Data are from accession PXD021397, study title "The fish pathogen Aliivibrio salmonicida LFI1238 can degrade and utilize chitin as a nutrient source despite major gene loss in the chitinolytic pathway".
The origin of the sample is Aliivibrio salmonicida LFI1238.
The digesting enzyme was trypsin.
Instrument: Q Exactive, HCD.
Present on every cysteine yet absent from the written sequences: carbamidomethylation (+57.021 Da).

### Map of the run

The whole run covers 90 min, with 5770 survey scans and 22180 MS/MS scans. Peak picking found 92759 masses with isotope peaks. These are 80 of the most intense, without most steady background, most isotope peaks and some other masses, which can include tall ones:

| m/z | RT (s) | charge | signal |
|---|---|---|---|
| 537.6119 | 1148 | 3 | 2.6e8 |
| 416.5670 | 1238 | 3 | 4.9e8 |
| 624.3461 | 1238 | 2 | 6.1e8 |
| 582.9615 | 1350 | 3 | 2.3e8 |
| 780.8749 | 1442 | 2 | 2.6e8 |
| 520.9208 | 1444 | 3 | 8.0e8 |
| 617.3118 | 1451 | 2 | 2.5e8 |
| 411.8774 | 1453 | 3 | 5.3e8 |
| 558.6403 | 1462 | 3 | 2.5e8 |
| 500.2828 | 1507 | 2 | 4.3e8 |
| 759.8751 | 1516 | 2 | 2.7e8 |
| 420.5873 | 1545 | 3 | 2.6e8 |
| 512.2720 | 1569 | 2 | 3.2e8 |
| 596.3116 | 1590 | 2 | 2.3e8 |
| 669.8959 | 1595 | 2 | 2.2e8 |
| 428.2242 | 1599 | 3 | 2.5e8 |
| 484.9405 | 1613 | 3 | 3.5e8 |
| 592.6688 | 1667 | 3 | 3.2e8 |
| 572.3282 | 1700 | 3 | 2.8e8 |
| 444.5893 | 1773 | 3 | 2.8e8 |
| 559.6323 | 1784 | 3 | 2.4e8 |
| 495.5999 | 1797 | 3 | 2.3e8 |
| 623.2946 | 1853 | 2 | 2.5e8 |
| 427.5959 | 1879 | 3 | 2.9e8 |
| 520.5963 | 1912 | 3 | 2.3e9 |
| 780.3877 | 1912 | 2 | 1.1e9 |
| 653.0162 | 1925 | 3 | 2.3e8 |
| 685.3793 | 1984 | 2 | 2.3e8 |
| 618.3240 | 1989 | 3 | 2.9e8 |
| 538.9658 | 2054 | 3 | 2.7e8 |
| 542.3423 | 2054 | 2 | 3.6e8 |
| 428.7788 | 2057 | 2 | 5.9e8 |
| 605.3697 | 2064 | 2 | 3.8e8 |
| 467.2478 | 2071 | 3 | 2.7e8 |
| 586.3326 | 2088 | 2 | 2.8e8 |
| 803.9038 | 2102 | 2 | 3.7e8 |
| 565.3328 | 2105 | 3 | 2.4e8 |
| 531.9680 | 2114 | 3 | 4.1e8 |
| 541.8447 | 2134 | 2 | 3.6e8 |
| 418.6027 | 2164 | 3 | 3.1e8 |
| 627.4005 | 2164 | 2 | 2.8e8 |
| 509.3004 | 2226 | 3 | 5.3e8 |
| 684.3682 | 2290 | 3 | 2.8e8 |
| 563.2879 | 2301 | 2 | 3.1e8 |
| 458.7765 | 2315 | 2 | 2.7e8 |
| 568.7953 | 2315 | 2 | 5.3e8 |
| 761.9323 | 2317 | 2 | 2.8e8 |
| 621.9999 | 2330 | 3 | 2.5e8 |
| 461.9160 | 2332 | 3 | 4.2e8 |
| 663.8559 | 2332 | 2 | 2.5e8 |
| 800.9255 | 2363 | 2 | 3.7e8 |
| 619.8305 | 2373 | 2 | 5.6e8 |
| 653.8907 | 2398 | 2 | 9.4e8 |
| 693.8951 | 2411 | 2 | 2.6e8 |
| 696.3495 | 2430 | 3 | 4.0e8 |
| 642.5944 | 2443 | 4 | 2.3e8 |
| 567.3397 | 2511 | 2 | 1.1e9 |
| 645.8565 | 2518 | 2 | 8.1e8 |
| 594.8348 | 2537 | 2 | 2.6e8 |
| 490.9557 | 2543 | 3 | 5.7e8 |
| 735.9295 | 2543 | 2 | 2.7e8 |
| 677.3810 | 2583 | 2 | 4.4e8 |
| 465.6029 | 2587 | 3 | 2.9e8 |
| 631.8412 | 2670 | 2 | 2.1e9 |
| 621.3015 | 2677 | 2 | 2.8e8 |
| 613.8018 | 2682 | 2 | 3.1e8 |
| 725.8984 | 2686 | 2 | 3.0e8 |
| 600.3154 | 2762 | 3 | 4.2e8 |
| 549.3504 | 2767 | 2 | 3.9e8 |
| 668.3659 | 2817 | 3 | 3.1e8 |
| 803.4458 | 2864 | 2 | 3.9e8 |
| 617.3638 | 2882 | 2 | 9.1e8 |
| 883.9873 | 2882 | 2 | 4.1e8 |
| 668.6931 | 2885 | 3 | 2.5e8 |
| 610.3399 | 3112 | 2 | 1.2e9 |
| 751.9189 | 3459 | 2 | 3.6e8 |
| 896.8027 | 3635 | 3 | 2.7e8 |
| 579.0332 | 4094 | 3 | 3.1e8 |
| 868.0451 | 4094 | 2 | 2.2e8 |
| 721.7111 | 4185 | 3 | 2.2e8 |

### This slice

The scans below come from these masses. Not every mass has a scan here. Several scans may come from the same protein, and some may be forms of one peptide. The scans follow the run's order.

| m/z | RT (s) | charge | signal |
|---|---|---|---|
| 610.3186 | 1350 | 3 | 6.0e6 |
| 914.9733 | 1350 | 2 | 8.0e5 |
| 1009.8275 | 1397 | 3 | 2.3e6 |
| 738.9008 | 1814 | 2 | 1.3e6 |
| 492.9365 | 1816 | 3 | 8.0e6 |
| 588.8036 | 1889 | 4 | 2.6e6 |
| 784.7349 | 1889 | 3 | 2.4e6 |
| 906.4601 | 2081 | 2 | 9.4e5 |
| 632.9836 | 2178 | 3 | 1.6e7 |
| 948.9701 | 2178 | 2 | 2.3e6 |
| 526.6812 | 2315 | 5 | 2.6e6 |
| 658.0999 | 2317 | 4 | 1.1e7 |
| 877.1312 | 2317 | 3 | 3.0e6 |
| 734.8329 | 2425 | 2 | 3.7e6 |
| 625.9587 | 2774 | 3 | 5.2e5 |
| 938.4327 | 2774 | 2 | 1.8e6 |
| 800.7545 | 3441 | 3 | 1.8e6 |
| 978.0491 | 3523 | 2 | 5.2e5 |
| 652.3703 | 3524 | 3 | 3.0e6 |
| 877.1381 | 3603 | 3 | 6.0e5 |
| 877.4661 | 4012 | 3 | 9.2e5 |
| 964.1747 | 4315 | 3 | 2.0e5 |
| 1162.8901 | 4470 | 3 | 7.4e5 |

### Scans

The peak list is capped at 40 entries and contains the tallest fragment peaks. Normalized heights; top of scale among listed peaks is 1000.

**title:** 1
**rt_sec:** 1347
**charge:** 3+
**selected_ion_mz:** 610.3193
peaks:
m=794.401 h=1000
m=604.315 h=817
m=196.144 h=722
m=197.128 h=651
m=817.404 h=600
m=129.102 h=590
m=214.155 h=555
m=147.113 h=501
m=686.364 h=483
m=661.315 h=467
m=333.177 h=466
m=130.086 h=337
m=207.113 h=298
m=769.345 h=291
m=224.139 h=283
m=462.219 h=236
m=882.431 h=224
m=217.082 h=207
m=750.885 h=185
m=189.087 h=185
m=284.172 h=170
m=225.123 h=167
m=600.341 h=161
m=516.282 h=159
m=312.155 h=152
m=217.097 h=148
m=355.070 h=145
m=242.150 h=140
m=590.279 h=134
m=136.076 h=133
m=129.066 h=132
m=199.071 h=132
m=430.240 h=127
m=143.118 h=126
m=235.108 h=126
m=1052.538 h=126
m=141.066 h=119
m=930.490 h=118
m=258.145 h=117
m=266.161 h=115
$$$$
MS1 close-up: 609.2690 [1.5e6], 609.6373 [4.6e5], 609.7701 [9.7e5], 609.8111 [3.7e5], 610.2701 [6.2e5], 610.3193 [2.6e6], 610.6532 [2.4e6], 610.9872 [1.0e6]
Proposed peptide: QLSEGDRIIGVAQEGEK
How sure: very strong
Could also be: none close
Protein: Tail-specific protease (prc, B6ELC6)
Explained peaks: 147.113 = y1 | 333.177 = y3 | 462.219 = y4 | 590.279 = y5 | 661.315 = y6 | 817.404 = y8 | 930.490 = y9 | 600.341 = y11++ | 686.364 = y13++ | 750.885 = y14++ | 794.401 = y15++ | 242.150 = b2 | 129.102 = y1-H2O | 130.086 = y1-NH3 | 258.145 = y2-H2O | 224.139 = b2-H2O | 225.123 = b2-NH3 | 312.155 = b3-NH3 | 769.345 = b7-NH3 | 882.431 = b8-NH3 | 1052.538 = b10-NH3 | 214.155 = a2 | 604.315 = precursor-H2O+++ | 189.087 = internal SE-CO | 199.071 = internal SE-H2O | 217.082 = internal SE

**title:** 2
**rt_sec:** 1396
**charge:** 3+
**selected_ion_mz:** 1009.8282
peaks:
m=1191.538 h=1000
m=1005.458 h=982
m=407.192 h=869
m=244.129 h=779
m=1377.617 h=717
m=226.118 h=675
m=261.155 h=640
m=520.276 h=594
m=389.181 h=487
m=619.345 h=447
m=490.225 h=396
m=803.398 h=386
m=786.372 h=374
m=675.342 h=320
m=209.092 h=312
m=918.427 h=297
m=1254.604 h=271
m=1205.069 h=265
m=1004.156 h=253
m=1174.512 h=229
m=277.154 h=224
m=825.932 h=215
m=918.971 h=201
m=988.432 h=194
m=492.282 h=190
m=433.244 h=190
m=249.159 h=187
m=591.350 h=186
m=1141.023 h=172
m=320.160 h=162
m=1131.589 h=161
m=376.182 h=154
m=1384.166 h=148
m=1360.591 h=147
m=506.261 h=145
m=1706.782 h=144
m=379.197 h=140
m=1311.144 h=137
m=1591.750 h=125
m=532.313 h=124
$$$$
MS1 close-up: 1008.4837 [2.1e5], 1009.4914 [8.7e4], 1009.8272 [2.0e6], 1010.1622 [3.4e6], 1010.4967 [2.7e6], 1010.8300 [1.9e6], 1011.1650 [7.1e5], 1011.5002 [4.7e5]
Proposed peptide: unidentified

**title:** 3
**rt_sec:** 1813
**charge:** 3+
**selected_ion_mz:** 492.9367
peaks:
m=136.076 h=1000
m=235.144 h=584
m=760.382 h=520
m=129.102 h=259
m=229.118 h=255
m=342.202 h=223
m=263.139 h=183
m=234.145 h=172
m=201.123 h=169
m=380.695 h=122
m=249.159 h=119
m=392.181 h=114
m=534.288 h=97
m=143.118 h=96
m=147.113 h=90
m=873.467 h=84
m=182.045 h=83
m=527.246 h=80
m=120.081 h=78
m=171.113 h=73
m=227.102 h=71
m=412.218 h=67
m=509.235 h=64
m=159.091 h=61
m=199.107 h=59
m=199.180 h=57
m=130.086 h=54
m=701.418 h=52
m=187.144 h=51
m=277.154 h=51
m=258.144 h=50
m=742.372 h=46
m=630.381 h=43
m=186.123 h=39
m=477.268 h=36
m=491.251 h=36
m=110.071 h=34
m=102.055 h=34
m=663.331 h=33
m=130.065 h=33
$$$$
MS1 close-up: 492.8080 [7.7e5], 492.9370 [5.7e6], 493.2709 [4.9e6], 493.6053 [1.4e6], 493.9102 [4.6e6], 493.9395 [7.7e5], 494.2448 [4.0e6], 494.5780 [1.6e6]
Proposed peptide: VYLDILPEGKDSK
How sure: very strong
Could also be: none close
Protein: Tail-specific protease (prc, B6ELC6)
Explained peaks: 147.113 = y1 | 234.145 = y2 | 477.268 = y4 | 534.288 = y5 | 663.331 = y6 | 760.382 = y7 | 380.695 = y7++ | 873.467 = y8 | 263.139 = b2 | 491.251 = b4 | 129.102 = y1-H2O | 130.086 = y1-NH3 | 742.372 = y7-H2O | 235.144 = a2 | 186.123 = internal GK | 199.107 = internal PE-CO | 201.123 = internal LD-CO | 227.102 = internal PE | 229.118 = internal LD | 249.159 = internal YL-CO | 277.154 = internal YL | 342.202 = internal LDI | 392.181 = internal YLD | 412.218 = internal PEGK | 527.246 = internal PEGKD | 102.055 = imm E | 136.076 = imm Y

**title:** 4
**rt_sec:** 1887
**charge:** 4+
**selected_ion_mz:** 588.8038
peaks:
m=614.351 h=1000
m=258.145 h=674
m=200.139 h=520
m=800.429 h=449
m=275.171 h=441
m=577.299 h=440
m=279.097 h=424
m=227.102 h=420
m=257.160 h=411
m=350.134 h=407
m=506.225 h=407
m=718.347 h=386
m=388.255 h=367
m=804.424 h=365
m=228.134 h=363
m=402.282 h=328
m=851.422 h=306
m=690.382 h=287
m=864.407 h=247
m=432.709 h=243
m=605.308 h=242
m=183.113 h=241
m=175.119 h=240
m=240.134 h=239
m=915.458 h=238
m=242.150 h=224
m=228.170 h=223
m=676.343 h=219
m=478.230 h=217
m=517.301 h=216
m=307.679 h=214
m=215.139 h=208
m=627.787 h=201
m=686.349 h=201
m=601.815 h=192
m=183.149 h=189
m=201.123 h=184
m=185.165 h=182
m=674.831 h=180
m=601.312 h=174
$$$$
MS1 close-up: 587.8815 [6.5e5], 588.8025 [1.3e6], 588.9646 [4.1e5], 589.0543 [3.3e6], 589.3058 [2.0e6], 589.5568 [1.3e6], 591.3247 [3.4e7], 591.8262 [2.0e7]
Proposed peptide: VKYDALNLSM[Oxidation]TGKDWPEIQK
How sure: very strong
Could also be: none close
Protein: Tail-specific protease (prc, B6ELC6)
Explained peaks: 275.171 = y2 | 388.255 = y3 | 517.301 = y4 | 614.351 = y5 | 307.679 = y5++ | 800.429 = y6 | 915.458 = y7 | 601.312 = y10++ | 674.831 = y11++ | 718.347 = y12++ | 228.170 = b2 | 577.299 = b5 | 690.382 = b6 | 804.424 = b7 | 257.160 = y2-H2O | 258.145 = y2-NH3 | 686.349 = y12-CH4SO++ | 183.113 = internal LS-H2O | 200.139 = internal LN-CO | 201.123 = internal LS | 227.102 = internal PE | 228.134 = internal LN | 242.150 = internal IQ | 279.097 = internal YD | 350.134 = internal YDA | 478.230 = internal KYDA | 601.815 = y10++ isotope

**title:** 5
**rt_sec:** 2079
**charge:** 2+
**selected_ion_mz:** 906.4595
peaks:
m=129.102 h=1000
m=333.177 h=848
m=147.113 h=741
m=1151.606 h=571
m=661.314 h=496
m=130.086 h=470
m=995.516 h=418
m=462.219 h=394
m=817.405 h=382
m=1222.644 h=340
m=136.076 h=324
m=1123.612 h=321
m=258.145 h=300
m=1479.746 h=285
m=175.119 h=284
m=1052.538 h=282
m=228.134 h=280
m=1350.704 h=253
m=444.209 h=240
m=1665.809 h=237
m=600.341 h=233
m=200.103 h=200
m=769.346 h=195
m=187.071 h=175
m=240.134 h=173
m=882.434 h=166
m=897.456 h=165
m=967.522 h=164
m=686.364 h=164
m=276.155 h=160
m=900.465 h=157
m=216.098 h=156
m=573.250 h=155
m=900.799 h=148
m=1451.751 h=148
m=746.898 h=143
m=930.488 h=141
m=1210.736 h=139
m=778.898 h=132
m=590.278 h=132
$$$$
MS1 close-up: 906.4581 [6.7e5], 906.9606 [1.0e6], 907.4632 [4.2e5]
Relative to scan 1, the neutral mass is about 17.03 Da lighter. The peaks in common include scan 1's y3, y4, y5, y6, y8, y9, y11++ and y13++.
Proposed peptide: [Gln->pyro-Glu]-QLSEGDRIIGVAQEGEK
How sure: very strong
Could also be: none close
Protein: Tail-specific protease (prc, B6ELC6)
Explained peaks: 147.113 = y1 | 276.155 = y2 | 333.177 = y3 | 462.219 = y4 | 590.278 = y5 | 661.314 = y6 | 817.405 = y8 | 930.488 = y9 | 600.341 = y11++ | 686.364 = y13++ | 769.346 = b7 | 882.434 = b8 | 995.516 = b9 | 1052.538 = b10 | 1151.606 = b11 | 1222.644 = b12 | 1350.704 = b13 | 1479.746 = b14 | 1665.809 = b16 | 129.102 = y1-H2O | 130.086 = y1-NH3 | 258.145 = y2-H2O | 444.209 = y4-H2O | 573.250 = y5-NH3 | 967.522 = a9 | 1123.612 = a11 | 1451.751 = a14 | 897.456 = precursor-H2O++ | 187.071 = internal EG | 200.103 = internal AQ | 228.134 = internal GVA

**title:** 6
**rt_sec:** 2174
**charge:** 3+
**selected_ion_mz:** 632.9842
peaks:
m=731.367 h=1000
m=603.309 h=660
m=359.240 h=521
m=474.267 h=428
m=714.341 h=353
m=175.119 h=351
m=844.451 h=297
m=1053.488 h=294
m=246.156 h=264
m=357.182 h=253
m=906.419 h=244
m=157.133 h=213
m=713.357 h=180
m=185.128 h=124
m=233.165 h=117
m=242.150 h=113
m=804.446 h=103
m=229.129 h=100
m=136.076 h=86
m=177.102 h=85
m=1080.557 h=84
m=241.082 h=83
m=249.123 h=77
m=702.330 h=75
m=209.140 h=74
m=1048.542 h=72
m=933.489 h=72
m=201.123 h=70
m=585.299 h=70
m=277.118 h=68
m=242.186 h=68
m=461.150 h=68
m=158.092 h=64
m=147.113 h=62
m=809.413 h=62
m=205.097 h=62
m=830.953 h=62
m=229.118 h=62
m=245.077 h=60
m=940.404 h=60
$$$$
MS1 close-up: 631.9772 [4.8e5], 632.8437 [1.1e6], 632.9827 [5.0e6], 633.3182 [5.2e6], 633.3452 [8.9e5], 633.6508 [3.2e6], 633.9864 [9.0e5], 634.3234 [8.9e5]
Proposed peptide: IKSDEEFGFIQEDIAR
How sure: very strong
Could also be: none close
Protein: Tail-specific protease (prc, B6ELC6)
Explained peaks: 175.119 = y1 | 246.156 = y2 | 359.240 = y3 | 474.267 = y4 | 603.309 = y5 | 731.367 = y6 | 844.451 = y7 | 1048.542 = y9 | 242.186 = b2 | 702.330 = b6 | 906.419 = b8 | 1053.488 = b9 | 158.092 = y1-NH3 | 229.129 = y2-NH3 | 585.299 = y5-H2O | 713.357 = y6-H2O | 714.341 = y6-NH3 | 357.182 = y6-H2O++ | 157.133 = internal IA-CO | 177.102 = internal FG-CO | 185.128 = internal IA | 201.123 = internal DI-CO | 205.097 = internal FG | 229.118 = internal DI | 242.150 = internal IQ | 245.077 = internal DE | 249.123 = internal EF-CO | 277.118 = internal EF | 461.150 = internal SDEE

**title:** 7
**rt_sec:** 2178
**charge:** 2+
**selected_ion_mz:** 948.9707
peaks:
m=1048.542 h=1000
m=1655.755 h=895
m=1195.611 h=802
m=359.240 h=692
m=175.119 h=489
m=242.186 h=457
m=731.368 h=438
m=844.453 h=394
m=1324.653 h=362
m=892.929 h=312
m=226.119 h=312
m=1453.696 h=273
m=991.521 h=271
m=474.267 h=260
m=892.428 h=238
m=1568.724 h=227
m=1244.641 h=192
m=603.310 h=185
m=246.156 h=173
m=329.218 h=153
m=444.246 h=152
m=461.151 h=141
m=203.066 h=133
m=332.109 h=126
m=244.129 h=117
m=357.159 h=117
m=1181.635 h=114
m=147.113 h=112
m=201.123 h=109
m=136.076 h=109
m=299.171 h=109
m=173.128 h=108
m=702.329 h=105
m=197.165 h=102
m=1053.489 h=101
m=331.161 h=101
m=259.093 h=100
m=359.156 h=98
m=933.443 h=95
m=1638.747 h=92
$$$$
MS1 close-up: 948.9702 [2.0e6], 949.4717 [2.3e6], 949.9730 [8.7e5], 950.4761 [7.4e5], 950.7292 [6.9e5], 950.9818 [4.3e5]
The same neutral mass as scan 6, in a different charge state and at about the same time. Shared peaks include scan 6's y1, y2, y3, y4, y5, y6, y7 and y9.
Proposed peptide: IKSDEEFGFIQEDIAR
How sure: very strong
Could also be: none close
Protein: Tail-specific protease (prc, B6ELC6)
Explained peaks: 175.119 = y1 | 246.156 = y2 | 359.240 = y3 | 474.267 = y4 | 603.310 = y5 | 731.368 = y6 | 844.453 = y7 | 991.521 = y8 | 1048.542 = y9 | 1195.611 = y10 | 1324.653 = y11 | 1453.696 = y12 | 1568.724 = y13 | 1655.755 = y14 | 892.428 = y15++ | 242.186 = b2 | 329.218 = b3 | 444.246 = b4 | 702.329 = b6 | 1053.489 = b9 | 203.066 = internal SD | 259.093 = internal EE | 331.161 = internal KSD | 332.109 = internal SDE | 461.151 = internal SDEE | 892.929 = y15++ isotope

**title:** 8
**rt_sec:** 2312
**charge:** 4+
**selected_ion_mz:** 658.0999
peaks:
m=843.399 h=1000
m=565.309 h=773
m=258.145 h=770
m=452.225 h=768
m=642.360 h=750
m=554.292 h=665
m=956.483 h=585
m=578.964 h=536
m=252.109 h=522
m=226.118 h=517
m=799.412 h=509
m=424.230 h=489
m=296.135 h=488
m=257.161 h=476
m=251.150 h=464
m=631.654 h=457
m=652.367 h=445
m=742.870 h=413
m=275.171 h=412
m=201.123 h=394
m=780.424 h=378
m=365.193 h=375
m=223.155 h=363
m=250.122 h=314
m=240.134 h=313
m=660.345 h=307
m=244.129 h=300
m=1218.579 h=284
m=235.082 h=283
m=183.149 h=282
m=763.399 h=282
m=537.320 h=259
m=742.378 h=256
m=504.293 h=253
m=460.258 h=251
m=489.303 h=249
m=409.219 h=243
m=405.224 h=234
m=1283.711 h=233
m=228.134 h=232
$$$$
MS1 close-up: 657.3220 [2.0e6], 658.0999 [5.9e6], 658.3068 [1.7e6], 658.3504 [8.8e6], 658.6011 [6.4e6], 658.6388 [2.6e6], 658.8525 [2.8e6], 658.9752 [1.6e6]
Proposed peptide: SLNHIYDLFDKPLGHVQYTIQK
How sure: very strong
Could also be: none close
Protein: Tail-specific protease (prc, B6ELC6)
Explained peaks: 275.171 = y2 | 489.303 = y4 | 652.367 = y5 | 780.424 = y6 | 1283.711 = y11 | 642.360 = y11++ | 201.123 = b2 | 452.225 = b4 | 565.309 = b5 | 843.399 = b7 | 956.483 = b8 | 1218.579 = b10 | 257.161 = y2-H2O | 258.145 = y2-NH3 | 763.399 = y6-NH3 | 424.230 = a4 | 223.155 = internal HI-CO | 228.134 = internal LN | 244.129 = internal DK | 251.150 = internal HI | 252.109 = internal NH | 365.193 = internal LNH | 405.224 = internal PLGH | 504.293 = internal PLGHV

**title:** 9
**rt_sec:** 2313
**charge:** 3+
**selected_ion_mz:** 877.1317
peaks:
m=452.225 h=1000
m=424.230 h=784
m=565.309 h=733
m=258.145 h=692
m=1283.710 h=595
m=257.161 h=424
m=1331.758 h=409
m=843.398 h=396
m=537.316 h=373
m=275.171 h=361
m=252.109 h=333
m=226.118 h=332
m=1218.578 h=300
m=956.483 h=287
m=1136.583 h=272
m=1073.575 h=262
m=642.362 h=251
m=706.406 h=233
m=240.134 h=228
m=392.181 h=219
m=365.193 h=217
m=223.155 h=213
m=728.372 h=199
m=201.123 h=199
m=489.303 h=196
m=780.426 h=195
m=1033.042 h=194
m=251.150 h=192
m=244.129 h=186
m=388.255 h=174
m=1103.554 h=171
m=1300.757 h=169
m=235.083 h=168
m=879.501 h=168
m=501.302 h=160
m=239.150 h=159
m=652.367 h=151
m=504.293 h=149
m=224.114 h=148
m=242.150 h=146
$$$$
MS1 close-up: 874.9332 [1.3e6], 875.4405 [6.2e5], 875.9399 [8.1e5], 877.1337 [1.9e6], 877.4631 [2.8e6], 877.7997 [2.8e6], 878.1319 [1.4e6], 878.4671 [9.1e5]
The same neutral mass as scan 8, at another charge and at about the same time. Recurring here: that scan's b8, b10, y2, y4, y5, y6, y11 and y11++.
Proposed peptide: SLNHIYDLFDKPLGHVQYTIQK
How sure: very strong
Could also be: none close
Protein: Tail-specific protease (prc, B6ELC6)
Explained peaks: 275.171 = y2 | 388.255 = y3 | 489.303 = y4 | 652.367 = y5 | 780.426 = y6 | 879.501 = y7 | 1073.575 = y9 | 1283.710 = y11 | 642.362 = y11++ | 706.406 = y12++ | 1033.042 = y17++ | 201.123 = b2 | 452.225 = b4 | 565.309 = b5 | 728.372 = b6 | 843.398 = b7 | 956.483 = b8 | 1103.554 = b9 | 1218.578 = b10 | 257.161 = y2-H2O | 258.145 = y2-NH3 | 424.230 = a4 | 537.316 = a5 | 223.155 = internal HI-CO | 224.114 = internal NH-CO | 242.150 = internal IQ | 244.129 = internal DK | 251.150 = internal HI | 252.109 = internal NH | 365.193 = internal LNH | 392.181 = internal IYD | 504.293 = internal PLGHV

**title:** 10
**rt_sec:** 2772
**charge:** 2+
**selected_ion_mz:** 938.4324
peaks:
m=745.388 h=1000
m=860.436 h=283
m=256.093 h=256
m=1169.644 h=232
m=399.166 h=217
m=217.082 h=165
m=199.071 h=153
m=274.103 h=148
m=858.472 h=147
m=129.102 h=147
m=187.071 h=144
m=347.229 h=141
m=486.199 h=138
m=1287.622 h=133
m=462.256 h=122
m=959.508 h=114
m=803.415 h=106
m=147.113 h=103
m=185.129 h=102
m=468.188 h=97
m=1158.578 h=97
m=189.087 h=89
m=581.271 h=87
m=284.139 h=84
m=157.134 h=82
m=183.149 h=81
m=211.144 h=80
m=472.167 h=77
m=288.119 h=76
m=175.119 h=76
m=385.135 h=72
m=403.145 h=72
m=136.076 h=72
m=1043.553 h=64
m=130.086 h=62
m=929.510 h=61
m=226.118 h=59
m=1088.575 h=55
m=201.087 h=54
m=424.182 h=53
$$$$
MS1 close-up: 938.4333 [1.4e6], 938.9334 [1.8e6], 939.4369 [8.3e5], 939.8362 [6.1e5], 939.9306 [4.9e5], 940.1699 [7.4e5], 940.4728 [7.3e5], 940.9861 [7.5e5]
Proposed peptide: DTGESVEDNALPWDSIK
How sure: very strong
Could also be: none close
Protein: Tail-specific protease (prc, B6ELC6)
Explained peaks: 147.113 = y1 | 347.229 = y3 | 462.256 = y4 | 745.388 = y6 | 858.472 = y7 | 929.510 = y8 | 1043.553 = y9 | 1158.578 = y10 | 1287.622 = y11 | 217.082 = b2 | 274.103 = b3 | 403.145 = b4 | 129.102 = y1-H2O | 130.086 = y1-NH3 | 199.071 = b2-H2O | 256.093 = b3-H2O | 385.135 = b4-H2O | 472.167 = b5-H2O | 189.087 = a2 | 157.134 = internal AL-CO | 183.149 = internal LP-CO | 185.129 = internal AL | 187.071 = internal GE | 211.144 = internal LP | 284.139 = internal PW | 288.119 = internal TGE | 399.166 = internal PWD | 486.199 = internal PWDS

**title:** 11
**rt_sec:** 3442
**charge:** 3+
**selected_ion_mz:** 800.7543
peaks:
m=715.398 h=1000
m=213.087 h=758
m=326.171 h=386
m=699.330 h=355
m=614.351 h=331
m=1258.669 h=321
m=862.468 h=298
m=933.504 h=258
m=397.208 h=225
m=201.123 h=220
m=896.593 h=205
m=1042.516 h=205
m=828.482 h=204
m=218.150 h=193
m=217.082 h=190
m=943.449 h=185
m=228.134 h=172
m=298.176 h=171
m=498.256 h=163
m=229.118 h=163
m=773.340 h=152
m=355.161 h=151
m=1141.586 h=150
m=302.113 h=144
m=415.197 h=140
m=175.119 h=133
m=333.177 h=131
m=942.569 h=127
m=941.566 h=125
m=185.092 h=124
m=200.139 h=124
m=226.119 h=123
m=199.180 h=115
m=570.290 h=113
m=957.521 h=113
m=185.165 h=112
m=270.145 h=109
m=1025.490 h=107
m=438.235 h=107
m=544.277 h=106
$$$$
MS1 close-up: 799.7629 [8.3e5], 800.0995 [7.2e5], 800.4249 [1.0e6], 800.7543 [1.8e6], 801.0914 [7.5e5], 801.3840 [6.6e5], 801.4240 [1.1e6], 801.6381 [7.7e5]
Proposed peptide: IN[Deamidated]GGSTQNLGVVPDIAFPTAIDAK at M+1
How sure: moderate
Could also be: INGGSTQN[Deamidated]LGVVPDIAFPTAIDAK at M+1 (very weak)
Protein: Tail-specific protease (prc, B6ELC6)
Explained peaks, taking the likeliest candidate: 218.150 = y2 | 333.177 = y3 | 715.398 = y7 | 862.468 = y8 | 933.504 = y9 | 1258.669 = y12 | 229.118 = b2 | 773.340 = b8 | 943.449 = b10 | 1042.516 = b11 | 1141.586 = b12 | 200.139 = y2-H2O | 1025.490 = b11-NH3 | 201.123 = a2 | 270.145 = internal PTA | 326.171 = internal PDI | 397.208 = internal PDIA | 498.256 = internal PTAID | 544.277 = internal PDIAF

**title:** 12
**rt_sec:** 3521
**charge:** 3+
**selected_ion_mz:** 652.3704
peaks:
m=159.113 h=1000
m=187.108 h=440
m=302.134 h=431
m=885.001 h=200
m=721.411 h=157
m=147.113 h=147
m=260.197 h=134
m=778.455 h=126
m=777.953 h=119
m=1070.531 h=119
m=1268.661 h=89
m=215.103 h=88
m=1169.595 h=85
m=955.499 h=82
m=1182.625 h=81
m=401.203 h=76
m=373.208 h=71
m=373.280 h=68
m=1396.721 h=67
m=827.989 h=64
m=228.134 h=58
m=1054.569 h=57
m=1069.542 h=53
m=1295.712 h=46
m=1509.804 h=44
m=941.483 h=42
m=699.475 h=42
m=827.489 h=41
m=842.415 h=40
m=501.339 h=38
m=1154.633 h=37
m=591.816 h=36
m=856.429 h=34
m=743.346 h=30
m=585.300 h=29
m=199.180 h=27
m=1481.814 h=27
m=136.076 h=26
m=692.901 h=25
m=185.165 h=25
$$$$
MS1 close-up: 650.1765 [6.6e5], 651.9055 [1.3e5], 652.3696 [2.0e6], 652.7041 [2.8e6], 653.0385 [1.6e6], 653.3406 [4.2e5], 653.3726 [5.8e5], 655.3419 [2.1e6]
Proposed peptide: SVDVIGWRLDDVVQLIK
How sure: very strong
Could also be: none close
Protein: Tail-specific protease (prc, B6ELC6)
Explained peaks: 147.113 = y1 | 260.197 = y2 | 373.280 = y3 | 501.339 = y4 | 699.475 = y6 | 692.901 = y11++ | 721.411 = y12++ | 777.953 = y13++ | 827.489 = y14++ | 885.001 = y15++ | 187.108 = b2 | 302.134 = b3 | 401.203 = b4 | 159.113 = a2 | 373.208 = a4 | 215.103 = internal VD | 228.134 = internal VQ | 778.455 = y13++ isotope | 827.989 = y14++ isotope

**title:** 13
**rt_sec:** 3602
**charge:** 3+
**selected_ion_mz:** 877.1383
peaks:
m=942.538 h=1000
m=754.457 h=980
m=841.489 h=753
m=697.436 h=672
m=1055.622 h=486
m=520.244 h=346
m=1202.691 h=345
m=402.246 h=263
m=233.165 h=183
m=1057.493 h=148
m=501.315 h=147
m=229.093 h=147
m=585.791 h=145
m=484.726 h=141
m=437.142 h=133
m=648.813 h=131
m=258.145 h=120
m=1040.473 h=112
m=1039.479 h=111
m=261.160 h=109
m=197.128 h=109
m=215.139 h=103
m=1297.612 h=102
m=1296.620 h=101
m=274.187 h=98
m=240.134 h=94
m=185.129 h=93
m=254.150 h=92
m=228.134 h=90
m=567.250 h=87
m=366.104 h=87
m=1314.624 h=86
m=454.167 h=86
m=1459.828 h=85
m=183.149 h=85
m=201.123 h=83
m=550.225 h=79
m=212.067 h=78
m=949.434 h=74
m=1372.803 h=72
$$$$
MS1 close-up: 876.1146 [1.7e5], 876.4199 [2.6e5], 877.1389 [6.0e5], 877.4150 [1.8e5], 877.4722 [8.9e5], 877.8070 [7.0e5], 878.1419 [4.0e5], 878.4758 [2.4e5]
Proposed peptide: NNGGGALTEATALSGLFITSGPVVQVR
How sure: very strong
Could also be: none close
Protein: Tail-specific protease (prc, B6ELC6)
Explained peaks: 274.187 = y2 | 402.246 = y3 | 501.315 = y4 | 697.436 = y6 | 754.457 = y7 | 841.489 = y8 | 942.538 = y9 | 1055.622 = y10 | 1202.691 = y11 | 1372.803 = y13 | 1459.828 = y14 | 229.093 = b2 | 1057.493 = b12 | 1314.624 = b15 | 212.067 = b2-NH3 | 454.167 = b6-NH3 | 567.250 = b7-NH3 | 1039.479 = b12-H2O | 1040.473 = b12-NH3 | 1296.620 = b15-H2O | 1297.612 = b15-NH3 | 185.129 = internal AL | 197.128 = internal PV | 201.123 = internal LS | 215.139 = internal LT | 228.134 = internal VQ | 233.165 = internal LF-CO | 240.134 = internal LSG-H2O | 254.150 = internal GPV | 258.145 = internal LSG | 261.160 = internal LF

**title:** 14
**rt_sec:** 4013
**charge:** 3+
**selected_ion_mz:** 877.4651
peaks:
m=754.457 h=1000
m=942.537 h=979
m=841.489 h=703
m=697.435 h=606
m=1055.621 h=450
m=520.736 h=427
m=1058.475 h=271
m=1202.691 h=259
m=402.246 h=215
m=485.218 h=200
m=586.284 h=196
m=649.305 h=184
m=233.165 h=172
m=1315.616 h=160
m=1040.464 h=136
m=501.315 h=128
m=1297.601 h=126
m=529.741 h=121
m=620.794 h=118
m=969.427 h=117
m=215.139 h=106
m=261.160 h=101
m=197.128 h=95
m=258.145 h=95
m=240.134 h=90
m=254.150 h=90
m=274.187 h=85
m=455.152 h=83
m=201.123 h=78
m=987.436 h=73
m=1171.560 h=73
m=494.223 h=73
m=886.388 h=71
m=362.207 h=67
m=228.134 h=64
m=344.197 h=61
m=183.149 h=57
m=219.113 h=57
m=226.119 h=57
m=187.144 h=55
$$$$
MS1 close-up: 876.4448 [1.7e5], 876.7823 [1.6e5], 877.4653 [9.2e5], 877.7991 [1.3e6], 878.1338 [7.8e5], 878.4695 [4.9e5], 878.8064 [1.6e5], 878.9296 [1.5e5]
Relative to scan 13, this peptide measures about 0.98 Da heavier. The peaks in common include that scan's y3, y4, y6, y7, y8, y9, y10 and y11. Shifted by that mass: that scan's b12 to 1058.475, b15 to 1315.616.
Proposed peptide: NN[Deamidated]GGGALTEATALSGLFITSGPVVQVR
How sure: moderate
Could also be: N[Deamidated]NGGGALTEATALSGLFITSGPVVQVR (very weak)
Protein: Tail-specific protease (prc, B6ELC6)
Explained peaks, taking the likeliest candidate: 274.187 = y2 | 402.246 = y3 | 501.315 = y4 | 697.435 = y6 | 754.457 = y7 | 841.489 = y8 | 942.537 = y9 | 1055.621 = y10 | 1202.691 = y11 | 886.388 = b10 | 987.436 = b11 | 1058.475 = b12 | 1171.560 = b13 | 1315.616 = b15 | 455.152 = b6-NH3 | 969.427 = b11-H2O | 1040.464 = b12-H2O | 1297.601 = b15-H2O | 187.144 = internal LT-CO | 197.128 = internal PV | 201.123 = internal LS | 215.139 = internal LT | 228.134 = internal VQ | 233.165 = internal LF-CO | 240.134 = internal LSG-H2O | 254.150 = internal GPV | 258.145 = internal LSG | 261.160 = internal LF | 344.197 = internal FIT-H2O | 362.207 = internal FIT

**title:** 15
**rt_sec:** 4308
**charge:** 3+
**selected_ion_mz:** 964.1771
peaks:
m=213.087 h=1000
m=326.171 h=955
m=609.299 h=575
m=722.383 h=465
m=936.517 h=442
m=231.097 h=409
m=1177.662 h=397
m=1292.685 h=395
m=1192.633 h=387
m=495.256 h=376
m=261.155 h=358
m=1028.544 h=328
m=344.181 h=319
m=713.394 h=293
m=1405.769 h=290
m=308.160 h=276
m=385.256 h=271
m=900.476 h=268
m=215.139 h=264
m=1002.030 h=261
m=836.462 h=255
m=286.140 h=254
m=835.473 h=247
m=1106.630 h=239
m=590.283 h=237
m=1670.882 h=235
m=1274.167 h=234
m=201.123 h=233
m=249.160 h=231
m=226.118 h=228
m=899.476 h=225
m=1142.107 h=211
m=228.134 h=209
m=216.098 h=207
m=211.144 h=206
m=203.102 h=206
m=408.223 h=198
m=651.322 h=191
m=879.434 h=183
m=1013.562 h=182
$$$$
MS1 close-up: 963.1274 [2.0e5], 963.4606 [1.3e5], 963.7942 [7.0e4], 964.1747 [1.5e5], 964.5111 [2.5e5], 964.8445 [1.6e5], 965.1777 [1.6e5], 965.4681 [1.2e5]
Proposed peptide: ETLYTNISNLAHQIDAGLTLLNSFNK
How sure: strong
Could also be: none close
Protein: Methyl-accepting chemotaxis protein (VSAL_I1294, B6EK29)
Explained peaks: 261.155 = y2 | 408.223 = y3 | 495.256 = y4 | 609.299 = y5 | 722.383 = y6 | 835.473 = y7 | 936.517 = y8 | 1106.630 = y10 | 1177.662 = y11 | 1292.685 = y12 | 1405.769 = y13 | 1670.882 = y15 | 1028.544 = y19++ | 1142.107 = y21++ | 1192.633 = y22++ | 1274.167 = y23++ | 231.097 = b2 | 344.181 = b3 | 213.087 = b2-H2O | 326.171 = b3-H2O | 590.283 = b5-H2O | 203.102 = a2 | 201.123 = internal IS | 215.139 = internal TL | 216.098 = internal TN | 228.134 = internal NI

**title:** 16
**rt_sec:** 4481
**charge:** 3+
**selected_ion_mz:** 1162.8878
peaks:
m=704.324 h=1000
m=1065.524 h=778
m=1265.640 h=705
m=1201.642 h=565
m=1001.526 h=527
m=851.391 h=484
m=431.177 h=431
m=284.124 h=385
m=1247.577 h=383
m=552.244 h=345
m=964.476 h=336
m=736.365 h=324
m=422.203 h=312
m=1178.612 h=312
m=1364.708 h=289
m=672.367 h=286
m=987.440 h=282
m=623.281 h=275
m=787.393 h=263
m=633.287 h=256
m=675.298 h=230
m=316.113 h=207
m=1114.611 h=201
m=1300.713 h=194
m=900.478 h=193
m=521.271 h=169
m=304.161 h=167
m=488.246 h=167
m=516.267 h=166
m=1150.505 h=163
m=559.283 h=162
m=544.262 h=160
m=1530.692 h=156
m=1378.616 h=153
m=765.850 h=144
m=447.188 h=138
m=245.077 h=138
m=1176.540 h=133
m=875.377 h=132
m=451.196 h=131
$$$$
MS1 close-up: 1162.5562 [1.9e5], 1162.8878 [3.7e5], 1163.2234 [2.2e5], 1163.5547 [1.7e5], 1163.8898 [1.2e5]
Proposed peptide: SIDDIPKDYEAPDAYLDEAVSITIDLATM[Oxidation]ER at M+1
How sure: very strong
Could also be: none close
Protein: Tail-specific protease (prc, B6ELC6)
Explained peaks: 304.161 = y2 | 451.196 = y3 | 552.244 = y4 | 623.281 = y5 | 736.365 = y6 | 851.391 = y7 | 964.476 = y8 | 1065.524 = y9 | 1178.612 = y10 | 1265.640 = y11 | 1364.708 = y12 | 431.177 = b4 | 544.262 = b5 | 1176.540 = b10 | 1247.577 = b11 | 1530.692 = b14 | 765.850 = b14++ | 488.246 = y4-CH4SO | 559.283 = y5-CH4SO | 672.367 = y6-CH4SO | 787.393 = y7-CH4SO | 900.478 = y8-CH4SO | 1001.526 = y9-CH4SO | 1114.611 = y10-CH4SO | 1201.642 = y11-CH4SO | 1300.713 = y12-CH4SO | 516.267 = a5 | 245.077 = internal DE | 284.124 = internal APD | 316.113 = internal DEA | 447.188 = internal PDAY | 633.287 = internal PKDYE | 675.298 = internal PDAYLD | 704.324 = internal PKDYEA

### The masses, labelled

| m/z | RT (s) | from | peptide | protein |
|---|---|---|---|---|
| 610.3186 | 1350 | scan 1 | QLSEGDRIIGVAQEGEK | prc |
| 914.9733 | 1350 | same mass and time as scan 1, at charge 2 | QLSEGDRIIGVAQEGEK | prc |
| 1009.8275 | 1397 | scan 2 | unlabelled | - |
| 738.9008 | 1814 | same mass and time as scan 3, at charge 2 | VYLDILPEGKDSK | prc |
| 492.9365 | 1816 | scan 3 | VYLDILPEGKDSK | prc |
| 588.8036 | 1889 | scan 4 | VKYDALNLSM[Oxidation]TGKDWPEIQK | prc |
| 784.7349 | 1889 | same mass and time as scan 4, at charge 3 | VKYDALNLSM[Oxidation]TGKDWPEIQK | prc |
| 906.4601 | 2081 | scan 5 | [Gln->pyro-Glu]-QLSEGDRIIGVAQEGEK | prc |
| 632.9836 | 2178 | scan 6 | IKSDEEFGFIQEDIAR | prc |
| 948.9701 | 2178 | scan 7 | IKSDEEFGFIQEDIAR | prc |
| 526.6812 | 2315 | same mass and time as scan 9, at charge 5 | SLNHIYDLFDKPLGHVQYTIQK | prc |
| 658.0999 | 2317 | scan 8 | SLNHIYDLFDKPLGHVQYTIQK | prc |
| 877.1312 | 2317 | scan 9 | SLNHIYDLFDKPLGHVQYTIQK | prc |
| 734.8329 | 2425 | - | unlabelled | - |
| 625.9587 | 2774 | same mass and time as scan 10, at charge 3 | DTGESVEDNALPWDSIK | prc |
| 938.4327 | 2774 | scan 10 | DTGESVEDNALPWDSIK | prc |
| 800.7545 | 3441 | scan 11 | IN[Deamidated]GGSTQNLGVVPDIAFPTAIDAK at M+1 (uncertain) | prc |
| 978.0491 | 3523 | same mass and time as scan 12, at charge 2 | SVDVIGWRLDDVVQLIK | prc |
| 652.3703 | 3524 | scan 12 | SVDVIGWRLDDVVQLIK | prc |
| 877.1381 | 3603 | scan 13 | NNGGGALTEATALSGLFITSGPVVQVR | prc |
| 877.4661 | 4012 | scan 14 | NN[Deamidated]GGGALTEATALSGLFITSGPVVQVR (site uncertain) | prc |
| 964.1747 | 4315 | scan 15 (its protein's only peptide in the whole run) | ETLYTNISNLAHQIDAGLTLLNSFNK | Methyl-accepting chemotaxis protein (B6EK29) (rests on one peptide) |
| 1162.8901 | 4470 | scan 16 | SIDDIPKDYEAPDAYLDEAVSITIDLATM[Oxidation]ER at M+1 | prc |

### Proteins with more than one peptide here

- Scans 1, 3, 4, 5, 6, 7, 8, 9, 10, 11, 12, 13, 14 and 16: 10 peptides of Tail-specific protease (prc, B6ELC6). These scans cover residues 175-194, 280-313, 320-332, 400-426, 491-512, 516-556, 581-596 and 642-672 of its 672 residues.